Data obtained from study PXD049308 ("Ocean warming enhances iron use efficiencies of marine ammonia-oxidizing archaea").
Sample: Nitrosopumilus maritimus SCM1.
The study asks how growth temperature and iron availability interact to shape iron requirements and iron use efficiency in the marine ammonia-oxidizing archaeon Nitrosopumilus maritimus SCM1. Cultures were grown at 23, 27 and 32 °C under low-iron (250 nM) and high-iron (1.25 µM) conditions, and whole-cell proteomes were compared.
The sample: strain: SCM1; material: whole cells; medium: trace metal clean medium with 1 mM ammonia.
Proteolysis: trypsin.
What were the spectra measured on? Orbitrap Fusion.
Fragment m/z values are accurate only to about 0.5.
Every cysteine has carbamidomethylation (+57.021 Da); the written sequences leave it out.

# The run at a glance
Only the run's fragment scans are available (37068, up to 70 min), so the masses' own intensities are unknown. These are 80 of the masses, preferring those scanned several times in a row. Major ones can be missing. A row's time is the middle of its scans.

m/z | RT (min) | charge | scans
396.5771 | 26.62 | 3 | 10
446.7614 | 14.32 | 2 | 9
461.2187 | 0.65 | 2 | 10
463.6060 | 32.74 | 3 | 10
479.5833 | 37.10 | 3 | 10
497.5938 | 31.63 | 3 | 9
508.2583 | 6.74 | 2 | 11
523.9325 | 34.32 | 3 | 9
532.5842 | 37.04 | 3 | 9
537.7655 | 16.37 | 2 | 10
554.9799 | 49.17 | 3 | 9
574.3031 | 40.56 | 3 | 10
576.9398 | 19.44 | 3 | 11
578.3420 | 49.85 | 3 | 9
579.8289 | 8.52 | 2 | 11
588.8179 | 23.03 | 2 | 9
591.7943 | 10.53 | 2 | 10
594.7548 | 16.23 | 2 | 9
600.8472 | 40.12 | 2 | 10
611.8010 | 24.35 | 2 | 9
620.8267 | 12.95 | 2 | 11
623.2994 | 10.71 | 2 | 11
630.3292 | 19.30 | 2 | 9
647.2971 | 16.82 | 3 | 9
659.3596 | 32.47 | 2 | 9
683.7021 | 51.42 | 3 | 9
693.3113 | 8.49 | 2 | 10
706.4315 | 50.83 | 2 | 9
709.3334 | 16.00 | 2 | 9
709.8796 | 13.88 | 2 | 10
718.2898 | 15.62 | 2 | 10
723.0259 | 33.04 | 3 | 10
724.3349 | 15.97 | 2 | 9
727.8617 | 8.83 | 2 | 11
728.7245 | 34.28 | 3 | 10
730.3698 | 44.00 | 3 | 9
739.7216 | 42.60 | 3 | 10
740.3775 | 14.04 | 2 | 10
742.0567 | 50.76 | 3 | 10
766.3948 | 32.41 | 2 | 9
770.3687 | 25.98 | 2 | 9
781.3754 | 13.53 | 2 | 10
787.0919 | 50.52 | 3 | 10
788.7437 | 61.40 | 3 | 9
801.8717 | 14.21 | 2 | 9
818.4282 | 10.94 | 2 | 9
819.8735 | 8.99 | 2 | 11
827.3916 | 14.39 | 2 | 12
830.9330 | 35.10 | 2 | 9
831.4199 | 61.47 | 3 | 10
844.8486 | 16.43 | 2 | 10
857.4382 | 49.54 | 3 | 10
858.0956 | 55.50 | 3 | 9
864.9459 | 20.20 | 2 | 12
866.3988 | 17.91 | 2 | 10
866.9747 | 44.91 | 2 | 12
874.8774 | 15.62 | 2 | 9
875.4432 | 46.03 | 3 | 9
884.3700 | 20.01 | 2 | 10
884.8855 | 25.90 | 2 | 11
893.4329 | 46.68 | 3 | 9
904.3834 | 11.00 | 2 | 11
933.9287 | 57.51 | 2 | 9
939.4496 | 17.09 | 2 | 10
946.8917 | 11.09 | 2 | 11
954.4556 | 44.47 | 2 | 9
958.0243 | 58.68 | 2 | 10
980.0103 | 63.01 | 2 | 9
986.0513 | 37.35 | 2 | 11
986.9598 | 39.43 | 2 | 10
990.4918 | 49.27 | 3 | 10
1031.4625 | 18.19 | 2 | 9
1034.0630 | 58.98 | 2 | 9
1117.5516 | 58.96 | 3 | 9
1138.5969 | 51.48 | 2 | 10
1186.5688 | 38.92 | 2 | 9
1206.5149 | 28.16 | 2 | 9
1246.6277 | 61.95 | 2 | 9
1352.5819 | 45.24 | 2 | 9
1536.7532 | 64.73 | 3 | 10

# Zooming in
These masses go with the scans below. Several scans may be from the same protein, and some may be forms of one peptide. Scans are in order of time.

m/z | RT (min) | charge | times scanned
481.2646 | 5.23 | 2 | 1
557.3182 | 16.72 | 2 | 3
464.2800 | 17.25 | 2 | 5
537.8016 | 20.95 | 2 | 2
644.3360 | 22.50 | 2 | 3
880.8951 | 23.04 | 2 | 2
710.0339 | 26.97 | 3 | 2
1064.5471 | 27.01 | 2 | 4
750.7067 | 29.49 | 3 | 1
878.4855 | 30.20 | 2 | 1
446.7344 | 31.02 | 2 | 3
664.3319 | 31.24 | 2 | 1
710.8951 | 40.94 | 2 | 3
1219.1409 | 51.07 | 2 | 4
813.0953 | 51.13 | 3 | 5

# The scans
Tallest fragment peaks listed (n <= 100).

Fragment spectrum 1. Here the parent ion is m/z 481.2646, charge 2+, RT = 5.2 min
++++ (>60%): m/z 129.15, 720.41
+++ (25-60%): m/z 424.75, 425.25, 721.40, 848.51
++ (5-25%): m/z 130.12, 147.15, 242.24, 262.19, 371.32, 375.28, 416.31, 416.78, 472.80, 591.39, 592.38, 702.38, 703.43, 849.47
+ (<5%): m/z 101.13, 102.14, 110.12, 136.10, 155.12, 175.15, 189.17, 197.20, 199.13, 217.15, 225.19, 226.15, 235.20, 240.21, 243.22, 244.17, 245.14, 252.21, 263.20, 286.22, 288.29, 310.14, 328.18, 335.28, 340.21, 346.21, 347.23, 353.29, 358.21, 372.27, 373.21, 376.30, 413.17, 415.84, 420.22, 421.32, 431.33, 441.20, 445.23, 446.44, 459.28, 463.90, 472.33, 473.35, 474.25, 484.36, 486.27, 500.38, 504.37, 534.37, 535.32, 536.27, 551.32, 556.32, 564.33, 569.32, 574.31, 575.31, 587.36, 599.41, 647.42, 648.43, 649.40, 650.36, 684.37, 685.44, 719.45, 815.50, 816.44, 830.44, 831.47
Candidates, best first:
  IKESELDK (near certain)
Interpreted peaks: 129.15 y1-H2O | 720.41 y6 | 424.75 y7²⁺ | 721.40 y6+i | 848.51 y7 | 591.39 y5 | 702.38 y6-H2O | 849.47 y7+i | 147.15 y1 | 242.24 b2 | 262.19 y2 | 375.28 y3 | 371.32 b3 | 592.38 y5+i | 815.50 b7 | 574.31 y5-NH3 | 244.17 y2-H2O | 225.19 b2-NH3 | 587.36 b5 | 472.33 precursor-H2O²⁺ | 504.37 y4 | 372.27 b3+i | 376.30 y3+i | 575.31 y5-NH3+i

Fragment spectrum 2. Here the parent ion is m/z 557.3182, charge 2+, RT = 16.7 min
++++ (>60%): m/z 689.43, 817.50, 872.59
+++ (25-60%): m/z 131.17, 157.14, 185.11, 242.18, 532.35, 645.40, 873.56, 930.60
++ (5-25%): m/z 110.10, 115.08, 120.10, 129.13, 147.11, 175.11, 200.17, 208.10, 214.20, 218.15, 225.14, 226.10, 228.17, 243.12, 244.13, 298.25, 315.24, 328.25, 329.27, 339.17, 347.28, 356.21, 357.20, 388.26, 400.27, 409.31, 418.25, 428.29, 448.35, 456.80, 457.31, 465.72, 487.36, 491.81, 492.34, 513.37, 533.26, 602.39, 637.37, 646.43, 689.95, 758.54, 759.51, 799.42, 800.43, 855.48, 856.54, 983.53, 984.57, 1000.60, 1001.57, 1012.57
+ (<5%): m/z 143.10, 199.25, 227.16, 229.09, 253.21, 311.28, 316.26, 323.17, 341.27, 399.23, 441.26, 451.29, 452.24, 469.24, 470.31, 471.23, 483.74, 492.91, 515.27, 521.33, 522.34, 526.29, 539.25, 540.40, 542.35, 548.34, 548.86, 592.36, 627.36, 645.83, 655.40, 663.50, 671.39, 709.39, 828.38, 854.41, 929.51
Candidates, best first:
  IQNILNAEAK (near certain)
Interpreted peaks: 872.59 y8 | 242.18 b2 | 873.56 y8+i | 645.40 y6 | 532.35 y5 | 356.21 b3 | 400.27 y4-H2O | 758.54 y7 | 225.14 b2-NH3 | 983.53 y9-NH3 | 491.81 y9-H2O²⁺ | 218.15 y2 | 984.57 y9-NH3+i | 418.25 y4 | 200.17 y2-H2O | 147.11 y1 | 339.17 b3-NH3 | 759.51 y7+i | 347.28 y3 | 855.48 y8-NH3 | 329.27 y3-H2O | 1000.60 y9 | 129.13 y1-H2O | 533.26 y5+i | 214.20 a2 | 328.25 a3 | 357.20 b3+i | 515.27 y5-NH3 | 452.24 b4-NH3 | 441.26 a4 | 469.24 b4 | 451.29 b4-H2O | 627.36 y6-H2O

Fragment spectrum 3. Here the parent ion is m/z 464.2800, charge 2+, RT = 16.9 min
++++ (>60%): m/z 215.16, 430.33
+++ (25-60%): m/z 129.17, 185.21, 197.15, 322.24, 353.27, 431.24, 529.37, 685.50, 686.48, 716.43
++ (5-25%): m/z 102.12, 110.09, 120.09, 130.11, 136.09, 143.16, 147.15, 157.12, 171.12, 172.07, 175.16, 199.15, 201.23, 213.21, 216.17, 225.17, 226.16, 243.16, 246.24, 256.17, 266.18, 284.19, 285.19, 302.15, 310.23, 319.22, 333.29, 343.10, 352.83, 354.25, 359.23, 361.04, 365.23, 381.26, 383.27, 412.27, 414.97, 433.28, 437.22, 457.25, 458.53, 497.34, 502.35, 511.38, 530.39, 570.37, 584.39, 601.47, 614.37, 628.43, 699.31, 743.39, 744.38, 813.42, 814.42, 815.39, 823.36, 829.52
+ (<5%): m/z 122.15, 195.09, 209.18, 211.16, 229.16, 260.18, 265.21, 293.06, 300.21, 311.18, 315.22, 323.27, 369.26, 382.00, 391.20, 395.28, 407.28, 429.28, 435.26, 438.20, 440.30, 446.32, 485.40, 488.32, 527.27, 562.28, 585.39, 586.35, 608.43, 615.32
Candidates, best first:
  ELGVVPSVK (near certain)
Interpreted peaks: 430.33 y4 | 215.16 a2 | 529.37 y5 | 685.50 y7 | 129.17 y1-H2O | 431.24 y4+i | 686.48 y7+i | 530.39 y5+i | 225.17 b2-H2O | 381.26 b4-H2O | 147.15 y1 | 243.16 b2 | 246.24 y2 | 412.27 y4-H2O | 102.12 a1 | 333.29 y3 | 511.38 y5-H2O | 628.43 y6 | 229.16 y2-NH3 | 300.21 b3

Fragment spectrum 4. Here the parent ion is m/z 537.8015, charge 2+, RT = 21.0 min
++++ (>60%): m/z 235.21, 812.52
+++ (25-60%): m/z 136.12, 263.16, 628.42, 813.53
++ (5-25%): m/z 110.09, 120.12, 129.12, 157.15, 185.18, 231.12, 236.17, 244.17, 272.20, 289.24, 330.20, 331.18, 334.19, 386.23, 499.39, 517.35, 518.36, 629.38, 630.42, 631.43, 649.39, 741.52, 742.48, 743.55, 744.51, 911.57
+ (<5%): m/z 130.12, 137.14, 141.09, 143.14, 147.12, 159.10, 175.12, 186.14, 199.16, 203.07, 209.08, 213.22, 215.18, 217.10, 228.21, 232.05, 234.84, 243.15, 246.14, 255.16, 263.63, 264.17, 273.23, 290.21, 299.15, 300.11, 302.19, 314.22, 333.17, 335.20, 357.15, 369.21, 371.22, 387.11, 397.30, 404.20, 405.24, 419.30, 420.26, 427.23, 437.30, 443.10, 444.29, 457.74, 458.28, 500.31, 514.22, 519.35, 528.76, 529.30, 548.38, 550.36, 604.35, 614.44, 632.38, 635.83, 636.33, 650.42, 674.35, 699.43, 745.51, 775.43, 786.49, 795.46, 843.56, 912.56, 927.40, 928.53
Candidates, best first:
  YVAIEINPR (near certain)
Interpreted peaks: 812.52 y7 | 235.21 a2 | 813.53 y7+i | 628.42 y5 | 263.16 b2 | 741.52 y6 | 499.39 y4 | 334.19 b3 | 629.38 y5+i | 742.48 y6+i | 272.20 y2 | 157.15 y1-H2O | 386.23 y3 | 911.57 y8 | 255.16 y2-NH3 | 500.31 y4+i | 175.12 y1 | 369.21 y3-NH3 | 786.49 b7-NH3 | 795.46 y7-NH3 | 775.43 a7 | 912.56 y8+i

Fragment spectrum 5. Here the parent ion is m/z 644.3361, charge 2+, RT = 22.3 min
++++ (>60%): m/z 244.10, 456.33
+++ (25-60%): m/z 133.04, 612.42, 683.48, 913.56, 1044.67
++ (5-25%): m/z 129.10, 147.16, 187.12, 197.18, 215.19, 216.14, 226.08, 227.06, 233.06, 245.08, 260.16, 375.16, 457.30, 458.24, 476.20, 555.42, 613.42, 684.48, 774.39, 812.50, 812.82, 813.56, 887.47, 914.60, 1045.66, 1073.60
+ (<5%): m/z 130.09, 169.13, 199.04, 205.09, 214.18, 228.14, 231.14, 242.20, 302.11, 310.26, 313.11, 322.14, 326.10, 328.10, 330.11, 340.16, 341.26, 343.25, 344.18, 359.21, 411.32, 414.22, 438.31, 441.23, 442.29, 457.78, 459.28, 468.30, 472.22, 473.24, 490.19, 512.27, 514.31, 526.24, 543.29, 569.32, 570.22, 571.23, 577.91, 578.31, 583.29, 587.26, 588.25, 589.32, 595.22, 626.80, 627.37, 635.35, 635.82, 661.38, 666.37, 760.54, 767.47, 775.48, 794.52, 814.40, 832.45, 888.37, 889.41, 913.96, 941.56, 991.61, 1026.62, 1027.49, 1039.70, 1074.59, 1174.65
Candidates, best first:
  DQMTEAGVPVLK (near certain)
Interpreted peaks: 244.10 b2 | 456.33 y4 | 913.56 y9 | 1044.67 y10 | 683.48 y7 | 612.42 y6 | 812.50 y8 | 1045.66 y10+i | 227.06 b2-NH3 | 260.16 y2 | 684.48 y7+i | 375.16 b3 | 613.42 y6+i | 147.16 y1 | 129.10 y1-H2O | 226.08 b2-H2O | 216.14 a2 | 476.20 b4 | 555.42 y5 | 1026.62 y10-H2O | 438.31 y4-H2O | 587.26 b5-H2O | 794.52 y8-H2O | 359.21 y3 | 832.45 b8 | 242.20 y2-H2O

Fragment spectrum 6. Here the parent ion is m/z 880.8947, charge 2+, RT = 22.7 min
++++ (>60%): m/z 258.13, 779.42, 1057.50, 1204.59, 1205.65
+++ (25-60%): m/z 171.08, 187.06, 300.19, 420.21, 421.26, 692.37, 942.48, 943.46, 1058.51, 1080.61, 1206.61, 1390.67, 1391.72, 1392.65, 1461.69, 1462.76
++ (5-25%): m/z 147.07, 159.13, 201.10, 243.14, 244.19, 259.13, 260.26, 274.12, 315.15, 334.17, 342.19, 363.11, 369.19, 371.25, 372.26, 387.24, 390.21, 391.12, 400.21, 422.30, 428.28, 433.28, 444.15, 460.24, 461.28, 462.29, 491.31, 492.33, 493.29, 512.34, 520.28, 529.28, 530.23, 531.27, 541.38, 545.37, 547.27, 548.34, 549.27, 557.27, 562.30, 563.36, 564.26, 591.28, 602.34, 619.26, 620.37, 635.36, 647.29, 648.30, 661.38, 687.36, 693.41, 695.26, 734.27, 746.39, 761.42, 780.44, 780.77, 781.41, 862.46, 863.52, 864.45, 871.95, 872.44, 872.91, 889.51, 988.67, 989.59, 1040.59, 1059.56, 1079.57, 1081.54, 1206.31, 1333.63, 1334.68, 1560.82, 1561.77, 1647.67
Candidates, best first:
  IGEAGEFDYSGSQCLK (near certain)
Interpreted peaks: 1204.59 y10 | 1205.65 y10+i | 779.42 y7 | 1057.50 y9 | 1391.72 y12+i | 1390.67 y12 | 692.37 y6 | 942.48 y8 | 420.21 y3 | 300.19 b3 | 171.08 b2 | 943.46 y8+i | 1461.69 y13 | 1462.76 y13+i | 371.25 b4 | 780.44 y7+i | 1333.63 y11 | 531.27 y4-NH3 | 1334.68 y11+i | 693.41 y6+i | 529.28 a6 or y9²⁺ | 400.21 a5 | 147.07 y1 | 557.27 b6 | 635.36 y5 | 548.34 y4 | 761.42 y7-H2O | 1647.67 y15 | 871.95 precursor-H2O²⁺ | 260.26 y2 | 428.28 b5

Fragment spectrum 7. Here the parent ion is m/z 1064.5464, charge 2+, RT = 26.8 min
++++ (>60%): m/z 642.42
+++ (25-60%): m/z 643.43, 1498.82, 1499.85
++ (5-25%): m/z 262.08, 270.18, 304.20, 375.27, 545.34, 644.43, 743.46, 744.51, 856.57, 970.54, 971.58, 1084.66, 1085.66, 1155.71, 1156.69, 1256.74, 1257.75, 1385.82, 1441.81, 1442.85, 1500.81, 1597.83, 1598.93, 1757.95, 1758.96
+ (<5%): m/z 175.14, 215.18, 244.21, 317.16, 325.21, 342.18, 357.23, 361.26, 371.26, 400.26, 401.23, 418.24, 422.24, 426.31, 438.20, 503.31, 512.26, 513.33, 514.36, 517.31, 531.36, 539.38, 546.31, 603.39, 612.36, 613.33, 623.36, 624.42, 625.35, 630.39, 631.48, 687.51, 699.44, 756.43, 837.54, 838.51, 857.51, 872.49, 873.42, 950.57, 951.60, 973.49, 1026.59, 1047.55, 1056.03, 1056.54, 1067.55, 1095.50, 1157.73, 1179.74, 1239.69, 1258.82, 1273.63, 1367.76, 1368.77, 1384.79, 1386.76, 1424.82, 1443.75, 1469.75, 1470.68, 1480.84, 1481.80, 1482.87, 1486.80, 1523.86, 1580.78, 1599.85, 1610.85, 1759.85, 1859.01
Candidates, best first:
  GVITCVGGQTANNLTPGLAER (near certain)
Interpreted peaks: 642.42 y6 | 1498.82 y15 | 643.43 y6+i | 1499.85 y15+i | 743.46 y7 | 1256.74 y12 | 1257.75 y12+i | 375.27 y3 | 1441.81 y14 | 1084.66 y10 | 1442.85 y14+i | 1155.71 y11 | 1156.69 y11+i | 970.54 y9 | 1597.83 y16 | 1385.82 b14 | 270.18 b3 | 545.34 y5 | 1085.66 y10+i | 856.57 y8 | 304.20 y2 | 971.58 y9+i | 1757.95 y17 | 1758.96 y17+i | 513.33 b5-H2O | 630.39 b6 | 872.49 b9 | 531.36 b5 | 371.26 b4 | 1481.80 y15-NH3 | 1482.87 y15-NH3+i | 625.35 y6-NH3 | 175.14 y1 | 1384.79 y13 | 1386.76 b14+i | 612.36 b6-H2O | 1067.55 y10-NH3 | 1469.75 b15-NH3 | 687.51 b7 | 1486.80 b15 | 503.31 a5 | 857.51 y8+i | 1026.59 b11-H2O | 973.49 b10 | 1424.82 y14-NH3 | 1859.01 y18 | 357.23 y3-H2O | 1580.78 y16-NH3 | 873.42 b9+i | 1480.84 y15-H2O | 1239.69 y12-NH3 | 1470.68 b15-NH3+i | 546.31 y5+i

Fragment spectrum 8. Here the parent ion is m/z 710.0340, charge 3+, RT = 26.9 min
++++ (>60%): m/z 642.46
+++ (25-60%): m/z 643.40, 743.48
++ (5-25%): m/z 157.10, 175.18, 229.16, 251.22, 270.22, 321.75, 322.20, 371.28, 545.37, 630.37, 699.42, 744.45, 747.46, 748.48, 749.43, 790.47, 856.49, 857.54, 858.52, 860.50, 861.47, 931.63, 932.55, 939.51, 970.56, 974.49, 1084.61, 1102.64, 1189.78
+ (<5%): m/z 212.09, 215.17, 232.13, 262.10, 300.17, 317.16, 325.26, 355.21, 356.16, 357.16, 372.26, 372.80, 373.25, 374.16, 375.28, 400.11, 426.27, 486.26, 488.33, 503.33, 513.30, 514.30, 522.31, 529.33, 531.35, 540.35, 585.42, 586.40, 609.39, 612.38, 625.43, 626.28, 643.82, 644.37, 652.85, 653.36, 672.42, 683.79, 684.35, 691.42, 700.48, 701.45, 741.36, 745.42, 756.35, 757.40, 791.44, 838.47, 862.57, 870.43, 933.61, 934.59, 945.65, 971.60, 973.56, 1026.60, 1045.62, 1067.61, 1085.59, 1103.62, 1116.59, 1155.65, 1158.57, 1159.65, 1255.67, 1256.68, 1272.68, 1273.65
The same neutral mass as scan 7, in a different charge state and at about the same time. Recurring here: that scan's y5, y6, y7, y8, y9, y10, y11 and y12.
Candidates, best first:
  GVITCVGGQTANNLTPGLAER (near certain)
Interpreted peaks: 642.46 y6 | 743.48 y7 | 643.40 y6+i | 321.75 y6²⁺ | 270.22 b3 | 856.49 y8 | 1084.61 y10 | 545.37 y5 | 371.28 b4 | 970.56 y9 | 857.54 y8+i | 630.37 b6 | 175.18 y1 | 157.10 b2 | 375.28 y3 | 612.38 b6-H2O | 531.35 b5 | 1085.59 y10+i | 1256.68 y12 | 1158.57 b12 | 488.33 y4 | 971.60 y9+i | 1272.68 b13 | 973.56 b10 | 1159.65 b12+i | 1155.65 y11 | 1273.65 b13+i | 513.30 b5-H2O

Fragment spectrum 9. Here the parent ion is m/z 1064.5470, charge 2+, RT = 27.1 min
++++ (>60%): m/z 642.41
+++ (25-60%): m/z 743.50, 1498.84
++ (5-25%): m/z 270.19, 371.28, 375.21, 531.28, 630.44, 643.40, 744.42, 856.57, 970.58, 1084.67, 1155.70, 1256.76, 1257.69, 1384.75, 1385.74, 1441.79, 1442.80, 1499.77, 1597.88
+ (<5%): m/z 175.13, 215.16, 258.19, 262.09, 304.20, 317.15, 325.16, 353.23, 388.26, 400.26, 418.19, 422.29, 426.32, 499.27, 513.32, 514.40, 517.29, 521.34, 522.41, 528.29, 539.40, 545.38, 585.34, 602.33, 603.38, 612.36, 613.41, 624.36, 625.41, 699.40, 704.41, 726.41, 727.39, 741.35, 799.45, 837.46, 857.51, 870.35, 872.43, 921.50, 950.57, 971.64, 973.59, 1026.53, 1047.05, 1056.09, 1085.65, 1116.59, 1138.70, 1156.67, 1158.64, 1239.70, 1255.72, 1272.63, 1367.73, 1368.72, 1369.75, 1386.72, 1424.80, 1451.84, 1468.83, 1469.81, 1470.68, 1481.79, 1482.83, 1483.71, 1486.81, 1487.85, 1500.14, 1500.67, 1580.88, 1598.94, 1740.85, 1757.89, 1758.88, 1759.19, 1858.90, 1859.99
Same neutral mass as scan 8, at another charge and at about the same time. Recurring here: that scan's y5, y6, y7, y8, y9, y10, y11 and y12.
Candidates, best first:
  GVITCVGGQTANNLTPGLAER (near certain)
Interpreted peaks: 642.41 y6 | 1498.84 y15 | 743.50 y7 | 1256.76 y12 | 643.40 y6+i | 1499.77 y15+i | 1441.79 y14 | 1155.70 y11 | 1084.67 y10 | 1597.88 y16 | 375.21 y3 | 856.57 y8 | 970.58 y9 | 1257.69 y12+i | 1442.80 y14+i | 630.44 b6 | 744.42 b8 | 371.28 b4 | 1384.75 y13 | 1385.74 b14 | 531.28 b5 | 270.19 b3 | 1757.89 y17 | 1469.81 b15-NH3 | 1085.65 y10+i | 304.20 y2 | 1481.79 y15-NH3 | 1486.81 b15 | 1598.94 y16+i | 513.32 b5-H2O | 1156.67 y11+i | 175.13 y1 | 872.43 b9 | 545.38 y5 | 1468.83 b15-H2O | 857.51 y8+i | 612.36 b6-H2O | 625.41 y6-NH3 | 1424.80 y14-NH3 | 971.64 y9+i | 973.59 b10 | 602.33 a6 | 353.23 b4-H2O | 1858.90 y18 | 1580.88 y16-NH3 | 528.29 y5-NH3 | 799.45 y16²⁺ | 1470.68 b15-NH3+i | 1758.88 y17+i | 1386.72 b14+i | 1272.63 b13 | 1026.53 b11-H2O | 514.40 b5-H2O+i | 1482.83 y15-NH3+i | 1487.85 b15+i | 1859.99 y18+i | 1158.64 b12

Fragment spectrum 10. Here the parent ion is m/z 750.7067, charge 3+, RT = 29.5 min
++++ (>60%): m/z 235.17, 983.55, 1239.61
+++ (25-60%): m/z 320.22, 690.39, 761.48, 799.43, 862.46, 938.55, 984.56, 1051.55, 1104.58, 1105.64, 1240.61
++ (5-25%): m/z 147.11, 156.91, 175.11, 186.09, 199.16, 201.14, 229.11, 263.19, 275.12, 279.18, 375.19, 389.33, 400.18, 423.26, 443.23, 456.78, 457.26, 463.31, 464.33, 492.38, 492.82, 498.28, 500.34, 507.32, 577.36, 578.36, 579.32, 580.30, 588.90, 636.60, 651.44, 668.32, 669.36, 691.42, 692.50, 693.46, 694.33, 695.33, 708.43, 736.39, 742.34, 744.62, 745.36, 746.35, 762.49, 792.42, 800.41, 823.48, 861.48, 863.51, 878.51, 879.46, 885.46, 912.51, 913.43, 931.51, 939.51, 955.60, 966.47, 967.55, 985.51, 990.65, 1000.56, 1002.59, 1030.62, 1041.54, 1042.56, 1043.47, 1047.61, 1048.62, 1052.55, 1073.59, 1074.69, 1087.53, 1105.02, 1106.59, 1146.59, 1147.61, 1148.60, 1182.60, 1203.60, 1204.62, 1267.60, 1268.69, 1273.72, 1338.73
Candidates, best first:
  ERPDGIMLAYGGQTALNCGVK (very likely)
Interpreted peaks: 983.55 b9 | 862.46 y8 | 1104.58 y11 | 799.43 b7 | 984.56 b9+i | 761.48 y7 | 690.39 y6 | 912.51 b8 | 1267.60 y12 | 1146.59 b10 | 863.51 y8+i | 668.32 b6 | 800.41 b7+i | 762.49 y7+i | 577.36 y5 | 492.38 b9²⁺ | 913.43 b8+i | 498.28 b4 | 1203.60 b11 | 745.36 b14²⁺ | 147.11 y1 | 463.31 y4 | 966.47 b9-NH3 | 1268.69 y12+i | 400.18 b7²⁺ | 1047.61 y10 | 1147.61 b10+i | 669.36 b6+i | 1338.73 y13 | 736.39 b14-H2O²⁺ | 456.78 b8²⁺ | 990.65 y9 | 1204.62 b11+i | 885.46 b17-H2O²⁺

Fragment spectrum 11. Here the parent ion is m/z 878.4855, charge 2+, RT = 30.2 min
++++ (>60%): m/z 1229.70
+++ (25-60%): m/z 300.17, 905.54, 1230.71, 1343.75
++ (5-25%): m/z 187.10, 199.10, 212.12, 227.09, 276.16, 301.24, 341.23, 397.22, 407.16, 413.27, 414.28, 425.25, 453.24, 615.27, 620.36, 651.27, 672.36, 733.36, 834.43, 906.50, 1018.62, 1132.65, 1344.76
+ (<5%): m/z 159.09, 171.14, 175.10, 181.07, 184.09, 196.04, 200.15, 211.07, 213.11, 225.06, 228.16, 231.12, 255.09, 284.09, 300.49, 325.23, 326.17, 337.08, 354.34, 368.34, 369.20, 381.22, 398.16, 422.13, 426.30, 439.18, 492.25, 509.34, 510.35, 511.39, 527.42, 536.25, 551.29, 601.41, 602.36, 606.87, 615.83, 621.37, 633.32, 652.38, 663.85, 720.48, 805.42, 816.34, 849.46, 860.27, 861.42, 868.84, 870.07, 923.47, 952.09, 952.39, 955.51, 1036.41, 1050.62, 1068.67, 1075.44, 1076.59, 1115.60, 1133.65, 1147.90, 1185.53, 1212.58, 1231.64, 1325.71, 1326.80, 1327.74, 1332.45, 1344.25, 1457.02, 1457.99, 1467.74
Candidates, best first:
  SVLINPNIATIQTDTR (near certain)
Interpreted peaks: 1229.70 y11 | 1343.75 y12 | 300.17 b3 | 1230.71 y11+i | 905.54 y8 | 187.10 b2 | 834.43 y7 | 620.36 y5 | 276.16 y2 | 1132.65 y10 | 906.50 y8+i | 672.36 y12²⁺ | 453.24 y8²⁺ | 1018.62 y9 | 733.36 y6 | 413.27 b4 | 510.35 b5-NH3 | 492.25 y4 | 159.09 a2 | 602.36 y5-H2O | 509.34 b5-H2O | 527.42 b5 | 621.37 y5+i | 1133.65 y10+i | 1325.71 y12-H2O | 1115.60 y10-NH3 | 720.48 b7-H2O | 175.10 y1

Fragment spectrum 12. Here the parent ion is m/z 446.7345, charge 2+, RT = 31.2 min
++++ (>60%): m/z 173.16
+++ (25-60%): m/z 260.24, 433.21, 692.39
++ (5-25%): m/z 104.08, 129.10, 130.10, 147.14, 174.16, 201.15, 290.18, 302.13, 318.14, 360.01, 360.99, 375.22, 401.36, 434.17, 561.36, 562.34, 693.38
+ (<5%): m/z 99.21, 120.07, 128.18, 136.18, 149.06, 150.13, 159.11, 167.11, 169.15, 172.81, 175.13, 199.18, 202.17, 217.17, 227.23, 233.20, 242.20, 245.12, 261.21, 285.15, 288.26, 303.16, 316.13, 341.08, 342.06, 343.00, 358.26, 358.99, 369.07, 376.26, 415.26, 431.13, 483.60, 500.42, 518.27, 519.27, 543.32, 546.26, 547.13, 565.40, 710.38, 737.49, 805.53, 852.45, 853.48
Candidates, best first:
  SLMWDIK (near certain)
Interpreted peaks: 173.16 a2 | 692.39 y5 | 260.24 y2 | 201.15 b2 | 561.36 y4 | 693.38 y5+i | 375.22 y3 | 147.14 y1 | 104.08 M immonium | 129.10 y1-H2O | 562.34 y4+i | 518.27 b4 | 242.20 y2-H2O | 159.11 W immonium | 376.26 y3+i | 519.27 b4+i

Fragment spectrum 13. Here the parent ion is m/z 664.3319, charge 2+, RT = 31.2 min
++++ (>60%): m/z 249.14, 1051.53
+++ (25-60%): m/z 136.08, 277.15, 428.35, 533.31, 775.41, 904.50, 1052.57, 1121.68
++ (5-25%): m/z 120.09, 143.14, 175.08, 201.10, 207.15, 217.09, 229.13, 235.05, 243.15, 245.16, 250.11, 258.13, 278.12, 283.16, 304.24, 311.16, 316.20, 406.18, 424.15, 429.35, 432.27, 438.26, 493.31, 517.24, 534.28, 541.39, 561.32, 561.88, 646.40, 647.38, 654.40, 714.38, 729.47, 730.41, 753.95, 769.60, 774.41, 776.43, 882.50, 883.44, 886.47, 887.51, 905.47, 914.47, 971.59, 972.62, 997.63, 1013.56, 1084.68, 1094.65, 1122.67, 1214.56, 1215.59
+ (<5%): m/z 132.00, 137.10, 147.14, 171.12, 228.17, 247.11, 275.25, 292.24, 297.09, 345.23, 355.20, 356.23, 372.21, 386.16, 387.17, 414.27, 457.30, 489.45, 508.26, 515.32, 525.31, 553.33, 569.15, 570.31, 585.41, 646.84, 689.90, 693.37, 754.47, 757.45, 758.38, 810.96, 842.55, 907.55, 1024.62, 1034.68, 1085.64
Candidates, best first:
  LYFEELTQER (near certain)
Interpreted peaks: 1051.53 y8 | 249.14 a2 | 1052.57 y8+i | 904.50 y7 | 277.15 b2 | 775.41 y6 | 136.08 Y immonium | 533.31 y4 | 646.40 y5 | 905.47 y7+i | 120.09 F immonium | 776.43 y6+i | 406.18 b3-H2O | 887.51 y7-NH3 | 1214.56 y9 | 886.47 y7-H2O | 432.27 y3 | 175.08 y1 | 1215.59 y9+i | 534.28 y4+i | 304.24 y2 | 424.15 b3 | 525.31 a4 | 758.38 y6-NH3 | 757.45 y6-H2O | 553.33 b4 | 1024.62 b8 | 414.27 y3-H2O | 515.32 y4-H2O

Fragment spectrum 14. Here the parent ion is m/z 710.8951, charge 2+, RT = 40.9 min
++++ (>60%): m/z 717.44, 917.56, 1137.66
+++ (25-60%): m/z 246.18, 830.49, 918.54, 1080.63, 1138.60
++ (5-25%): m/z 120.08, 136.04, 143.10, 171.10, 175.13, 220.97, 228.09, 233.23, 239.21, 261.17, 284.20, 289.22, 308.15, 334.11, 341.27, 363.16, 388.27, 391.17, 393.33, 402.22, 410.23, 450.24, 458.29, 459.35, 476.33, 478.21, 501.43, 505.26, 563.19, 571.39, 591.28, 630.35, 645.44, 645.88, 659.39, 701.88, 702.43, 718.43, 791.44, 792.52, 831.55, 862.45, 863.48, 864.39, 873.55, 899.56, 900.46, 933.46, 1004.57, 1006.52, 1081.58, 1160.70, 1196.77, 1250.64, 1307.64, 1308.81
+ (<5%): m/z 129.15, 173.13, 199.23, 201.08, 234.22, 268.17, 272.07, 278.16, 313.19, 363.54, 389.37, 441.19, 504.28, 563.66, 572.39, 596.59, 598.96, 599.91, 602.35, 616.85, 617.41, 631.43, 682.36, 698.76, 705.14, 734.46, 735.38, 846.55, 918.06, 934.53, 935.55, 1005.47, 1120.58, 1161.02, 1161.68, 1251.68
Candidates, best first:
  IGLGYSLSELVNR (near certain)
Interpreted peaks: 917.56 y8 | 1137.66 y10 | 717.44 y6 | 1138.60 y10+i | 830.49 y7 | 1080.63 y9 | 1081.58 y9+i | 136.04 Y immonium | 289.22 y2 | 630.35 y5 | 1307.64 y12 | 501.43 y4 | 791.44 b8 | 831.55 y7+i | 1308.81 y12+i | 718.43 y6+i | 476.33 a5 | 171.10 b2 | 143.10 a2 | 701.88 precursor-H2O²⁺ | 792.52 b8+i | 591.28 b6 | 341.27 b4 | 175.13 y1 | 1250.64 y11 | 284.20 b3 | 388.27 y3 | 899.56 y8-H2O | 313.19 a4 | 1251.68 y11+i | 1120.58 y10-NH3 | 504.28 b5 | 631.43 y5+i

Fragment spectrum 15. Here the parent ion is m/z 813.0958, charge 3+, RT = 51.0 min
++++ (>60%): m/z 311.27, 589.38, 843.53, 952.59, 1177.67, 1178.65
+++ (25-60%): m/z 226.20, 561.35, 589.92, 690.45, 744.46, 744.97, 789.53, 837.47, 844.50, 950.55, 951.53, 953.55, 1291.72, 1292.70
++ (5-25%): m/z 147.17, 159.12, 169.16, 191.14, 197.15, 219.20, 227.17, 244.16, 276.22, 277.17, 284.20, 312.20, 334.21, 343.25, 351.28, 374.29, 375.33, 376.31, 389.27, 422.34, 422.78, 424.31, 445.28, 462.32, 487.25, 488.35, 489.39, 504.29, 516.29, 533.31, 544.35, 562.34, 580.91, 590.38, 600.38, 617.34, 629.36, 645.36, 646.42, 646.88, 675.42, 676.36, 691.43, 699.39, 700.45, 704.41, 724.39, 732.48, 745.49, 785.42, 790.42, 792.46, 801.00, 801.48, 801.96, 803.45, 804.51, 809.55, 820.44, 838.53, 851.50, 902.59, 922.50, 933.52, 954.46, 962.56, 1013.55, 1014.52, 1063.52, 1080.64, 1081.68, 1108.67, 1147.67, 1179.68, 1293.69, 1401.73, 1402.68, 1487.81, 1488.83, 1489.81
Candidates, best first:
  FADQVYLLPVNPQYVESVVEK (near certain)
Interpreted peaks: 1177.67 y10 | 952.59 y8 | 589.38 y10²⁺ | 1178.65 y10+i | 950.55 b8 | 789.53 y7 | 744.46 y13²⁺ | 953.55 y8+i | 837.47 b7 | 561.35 y5 or b5 | 690.45 y6 | 1291.72 y11 | 951.53 b8+i | 1292.70 y11+i | 1487.81 y13 | 375.33 y3 | 646.42 y11²⁺ | 790.42 y7+i | 801.00 y14²⁺ | 1080.64 y9 | 724.39 b6 | 691.43 y6+i | 838.53 b7+i | 462.32 b4 | 334.21 b3 | 1488.83 y13+i | 933.52 b8-NH3 | 276.22 y2 | 147.17 y1 | 533.31 a5 | 820.44 b7-NH3 | 191.14 a2 | 219.20 b2 | 445.28 b4-NH3 | 809.55 a7

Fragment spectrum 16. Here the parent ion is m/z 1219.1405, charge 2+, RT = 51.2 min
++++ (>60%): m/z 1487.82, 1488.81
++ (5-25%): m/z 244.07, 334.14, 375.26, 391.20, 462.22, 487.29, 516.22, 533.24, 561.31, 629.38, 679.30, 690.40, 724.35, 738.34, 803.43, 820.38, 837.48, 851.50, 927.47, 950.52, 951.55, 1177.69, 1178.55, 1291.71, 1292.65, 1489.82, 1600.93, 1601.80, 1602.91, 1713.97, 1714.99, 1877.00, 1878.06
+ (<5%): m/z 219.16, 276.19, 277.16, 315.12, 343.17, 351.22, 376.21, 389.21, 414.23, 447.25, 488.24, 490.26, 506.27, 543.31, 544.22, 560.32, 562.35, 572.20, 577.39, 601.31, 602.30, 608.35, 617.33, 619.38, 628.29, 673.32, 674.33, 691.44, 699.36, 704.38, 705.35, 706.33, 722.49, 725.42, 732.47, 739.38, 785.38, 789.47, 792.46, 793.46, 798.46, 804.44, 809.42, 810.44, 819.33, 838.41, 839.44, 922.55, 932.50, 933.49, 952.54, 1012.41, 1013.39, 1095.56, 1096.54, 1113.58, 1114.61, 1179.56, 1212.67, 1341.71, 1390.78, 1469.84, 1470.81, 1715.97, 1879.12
The same neutral mass as scan 15, at another charge and at about the same time. The peaks in common include that scan's y2, y3, y6, y7, y8, y10, y11 and y13.
Candidates, best first:
  FADQVYLLPVNPQYVESVVEK (near certain)
Interpreted peaks: 1487.82 y13 | 1488.81 y13+i | 1177.69 y10 | 1600.93 y14 | 561.31 b5 or y5 | 1601.80 y14+i | 837.48 b7 | 950.52 b8 | 462.22 b4 | 1178.55 y10+i | 690.40 y6 | 724.35 b6 | 1877.00 y16 or b16 | 1291.71 y11 | 951.55 b8+i | 1714.99 y15+i | 375.26 y3 | 1713.97 y15 | 334.14 b3 | 1292.65 y11+i | 533.24 a5 | 820.38 b7-NH3 | 838.41 b7+i | 219.16 b2 | 952.54 y8 | 789.47 y7 | 932.50 b8-H2O | 1469.84 y13-H2O | 1390.78 y12 | 809.42 a7 | 691.44 y6+i | 725.42 b6+i | 673.32 y6-NH3 | 276.19 y2 | 922.55 a8

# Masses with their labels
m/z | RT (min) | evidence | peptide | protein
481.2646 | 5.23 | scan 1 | IKESELDK | Carbamoyl phosphate synthase arginine-specific large chain (A9A4K3)
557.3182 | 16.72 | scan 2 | IQNILNAEAK | Carbamoyl phosphate synthase arginine-specific large chain (A9A4K3)
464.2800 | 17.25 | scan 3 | ELGVVPSVK | Carbamoyl phosphate synthase arginine-specific large chain (A9A4K3)
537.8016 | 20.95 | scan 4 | YVAIEINPR | Carbamoyl phosphate synthase arginine-specific large chain (A9A4K3)
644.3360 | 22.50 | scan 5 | DQMTEAGVPVLK | Carbamoyl phosphate synthase arginine-specific large chain (A9A4K3)
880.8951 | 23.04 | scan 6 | IGEAGEFDYSGSQCLK | Carbamoyl phosphate synthase arginine-specific large chain (A9A4K3)
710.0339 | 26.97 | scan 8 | GVITCVGGQTANNLTPGLAER | Carbamoyl phosphate synthase arginine-specific large chain (A9A4K3)
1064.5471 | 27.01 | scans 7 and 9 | GVITCVGGQTANNLTPGLAER | Carbamoyl phosphate synthase arginine-specific large chain (A9A4K3)
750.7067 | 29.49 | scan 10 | ERPDGIMLAYGGQTALNCGVK | Carbamoyl phosphate synthase arginine-specific large chain (A9A4K3)
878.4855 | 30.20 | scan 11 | SVLINPNIATIQTDTR | Carbamoyl phosphate synthase arginine-specific large chain (A9A4K3)
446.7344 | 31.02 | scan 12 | SLMWDIK | Carbamoyl phosphate synthase arginine-specific large chain (A9A4K3)
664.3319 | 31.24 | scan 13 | LYFEELTQER | Carbamoyl phosphate synthase arginine-specific large chain (A9A4K3)
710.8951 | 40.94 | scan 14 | IGLGYSLSELVNR | Carbamoyl phosphate synthase arginine-specific large chain (A9A4K3)
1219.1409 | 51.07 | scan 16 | FADQVYLLPVNPQYVESVVEK | Carbamoyl phosphate synthase arginine-specific large chain (A9A4K3)
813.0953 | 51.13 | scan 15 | FADQVYLLPVNPQYVESVVEK | Carbamoyl phosphate synthase arginine-specific large chain (A9A4K3)

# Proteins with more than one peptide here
- Scans 1, 2, 3, 4, 5, 6, 7, 8, 9, 10, 11, 12, 13, 14, 15 and 16: 13 peptides of Carbamoyl phosphate synthase arginine-specific large chain (Nmar_1085, A9A4K3). These scans cover residues 20-35, 44-101, 134-145, 294-302, 325-337, 464-488, 514-522, 613-622 and 634-654 of its 1080 residues.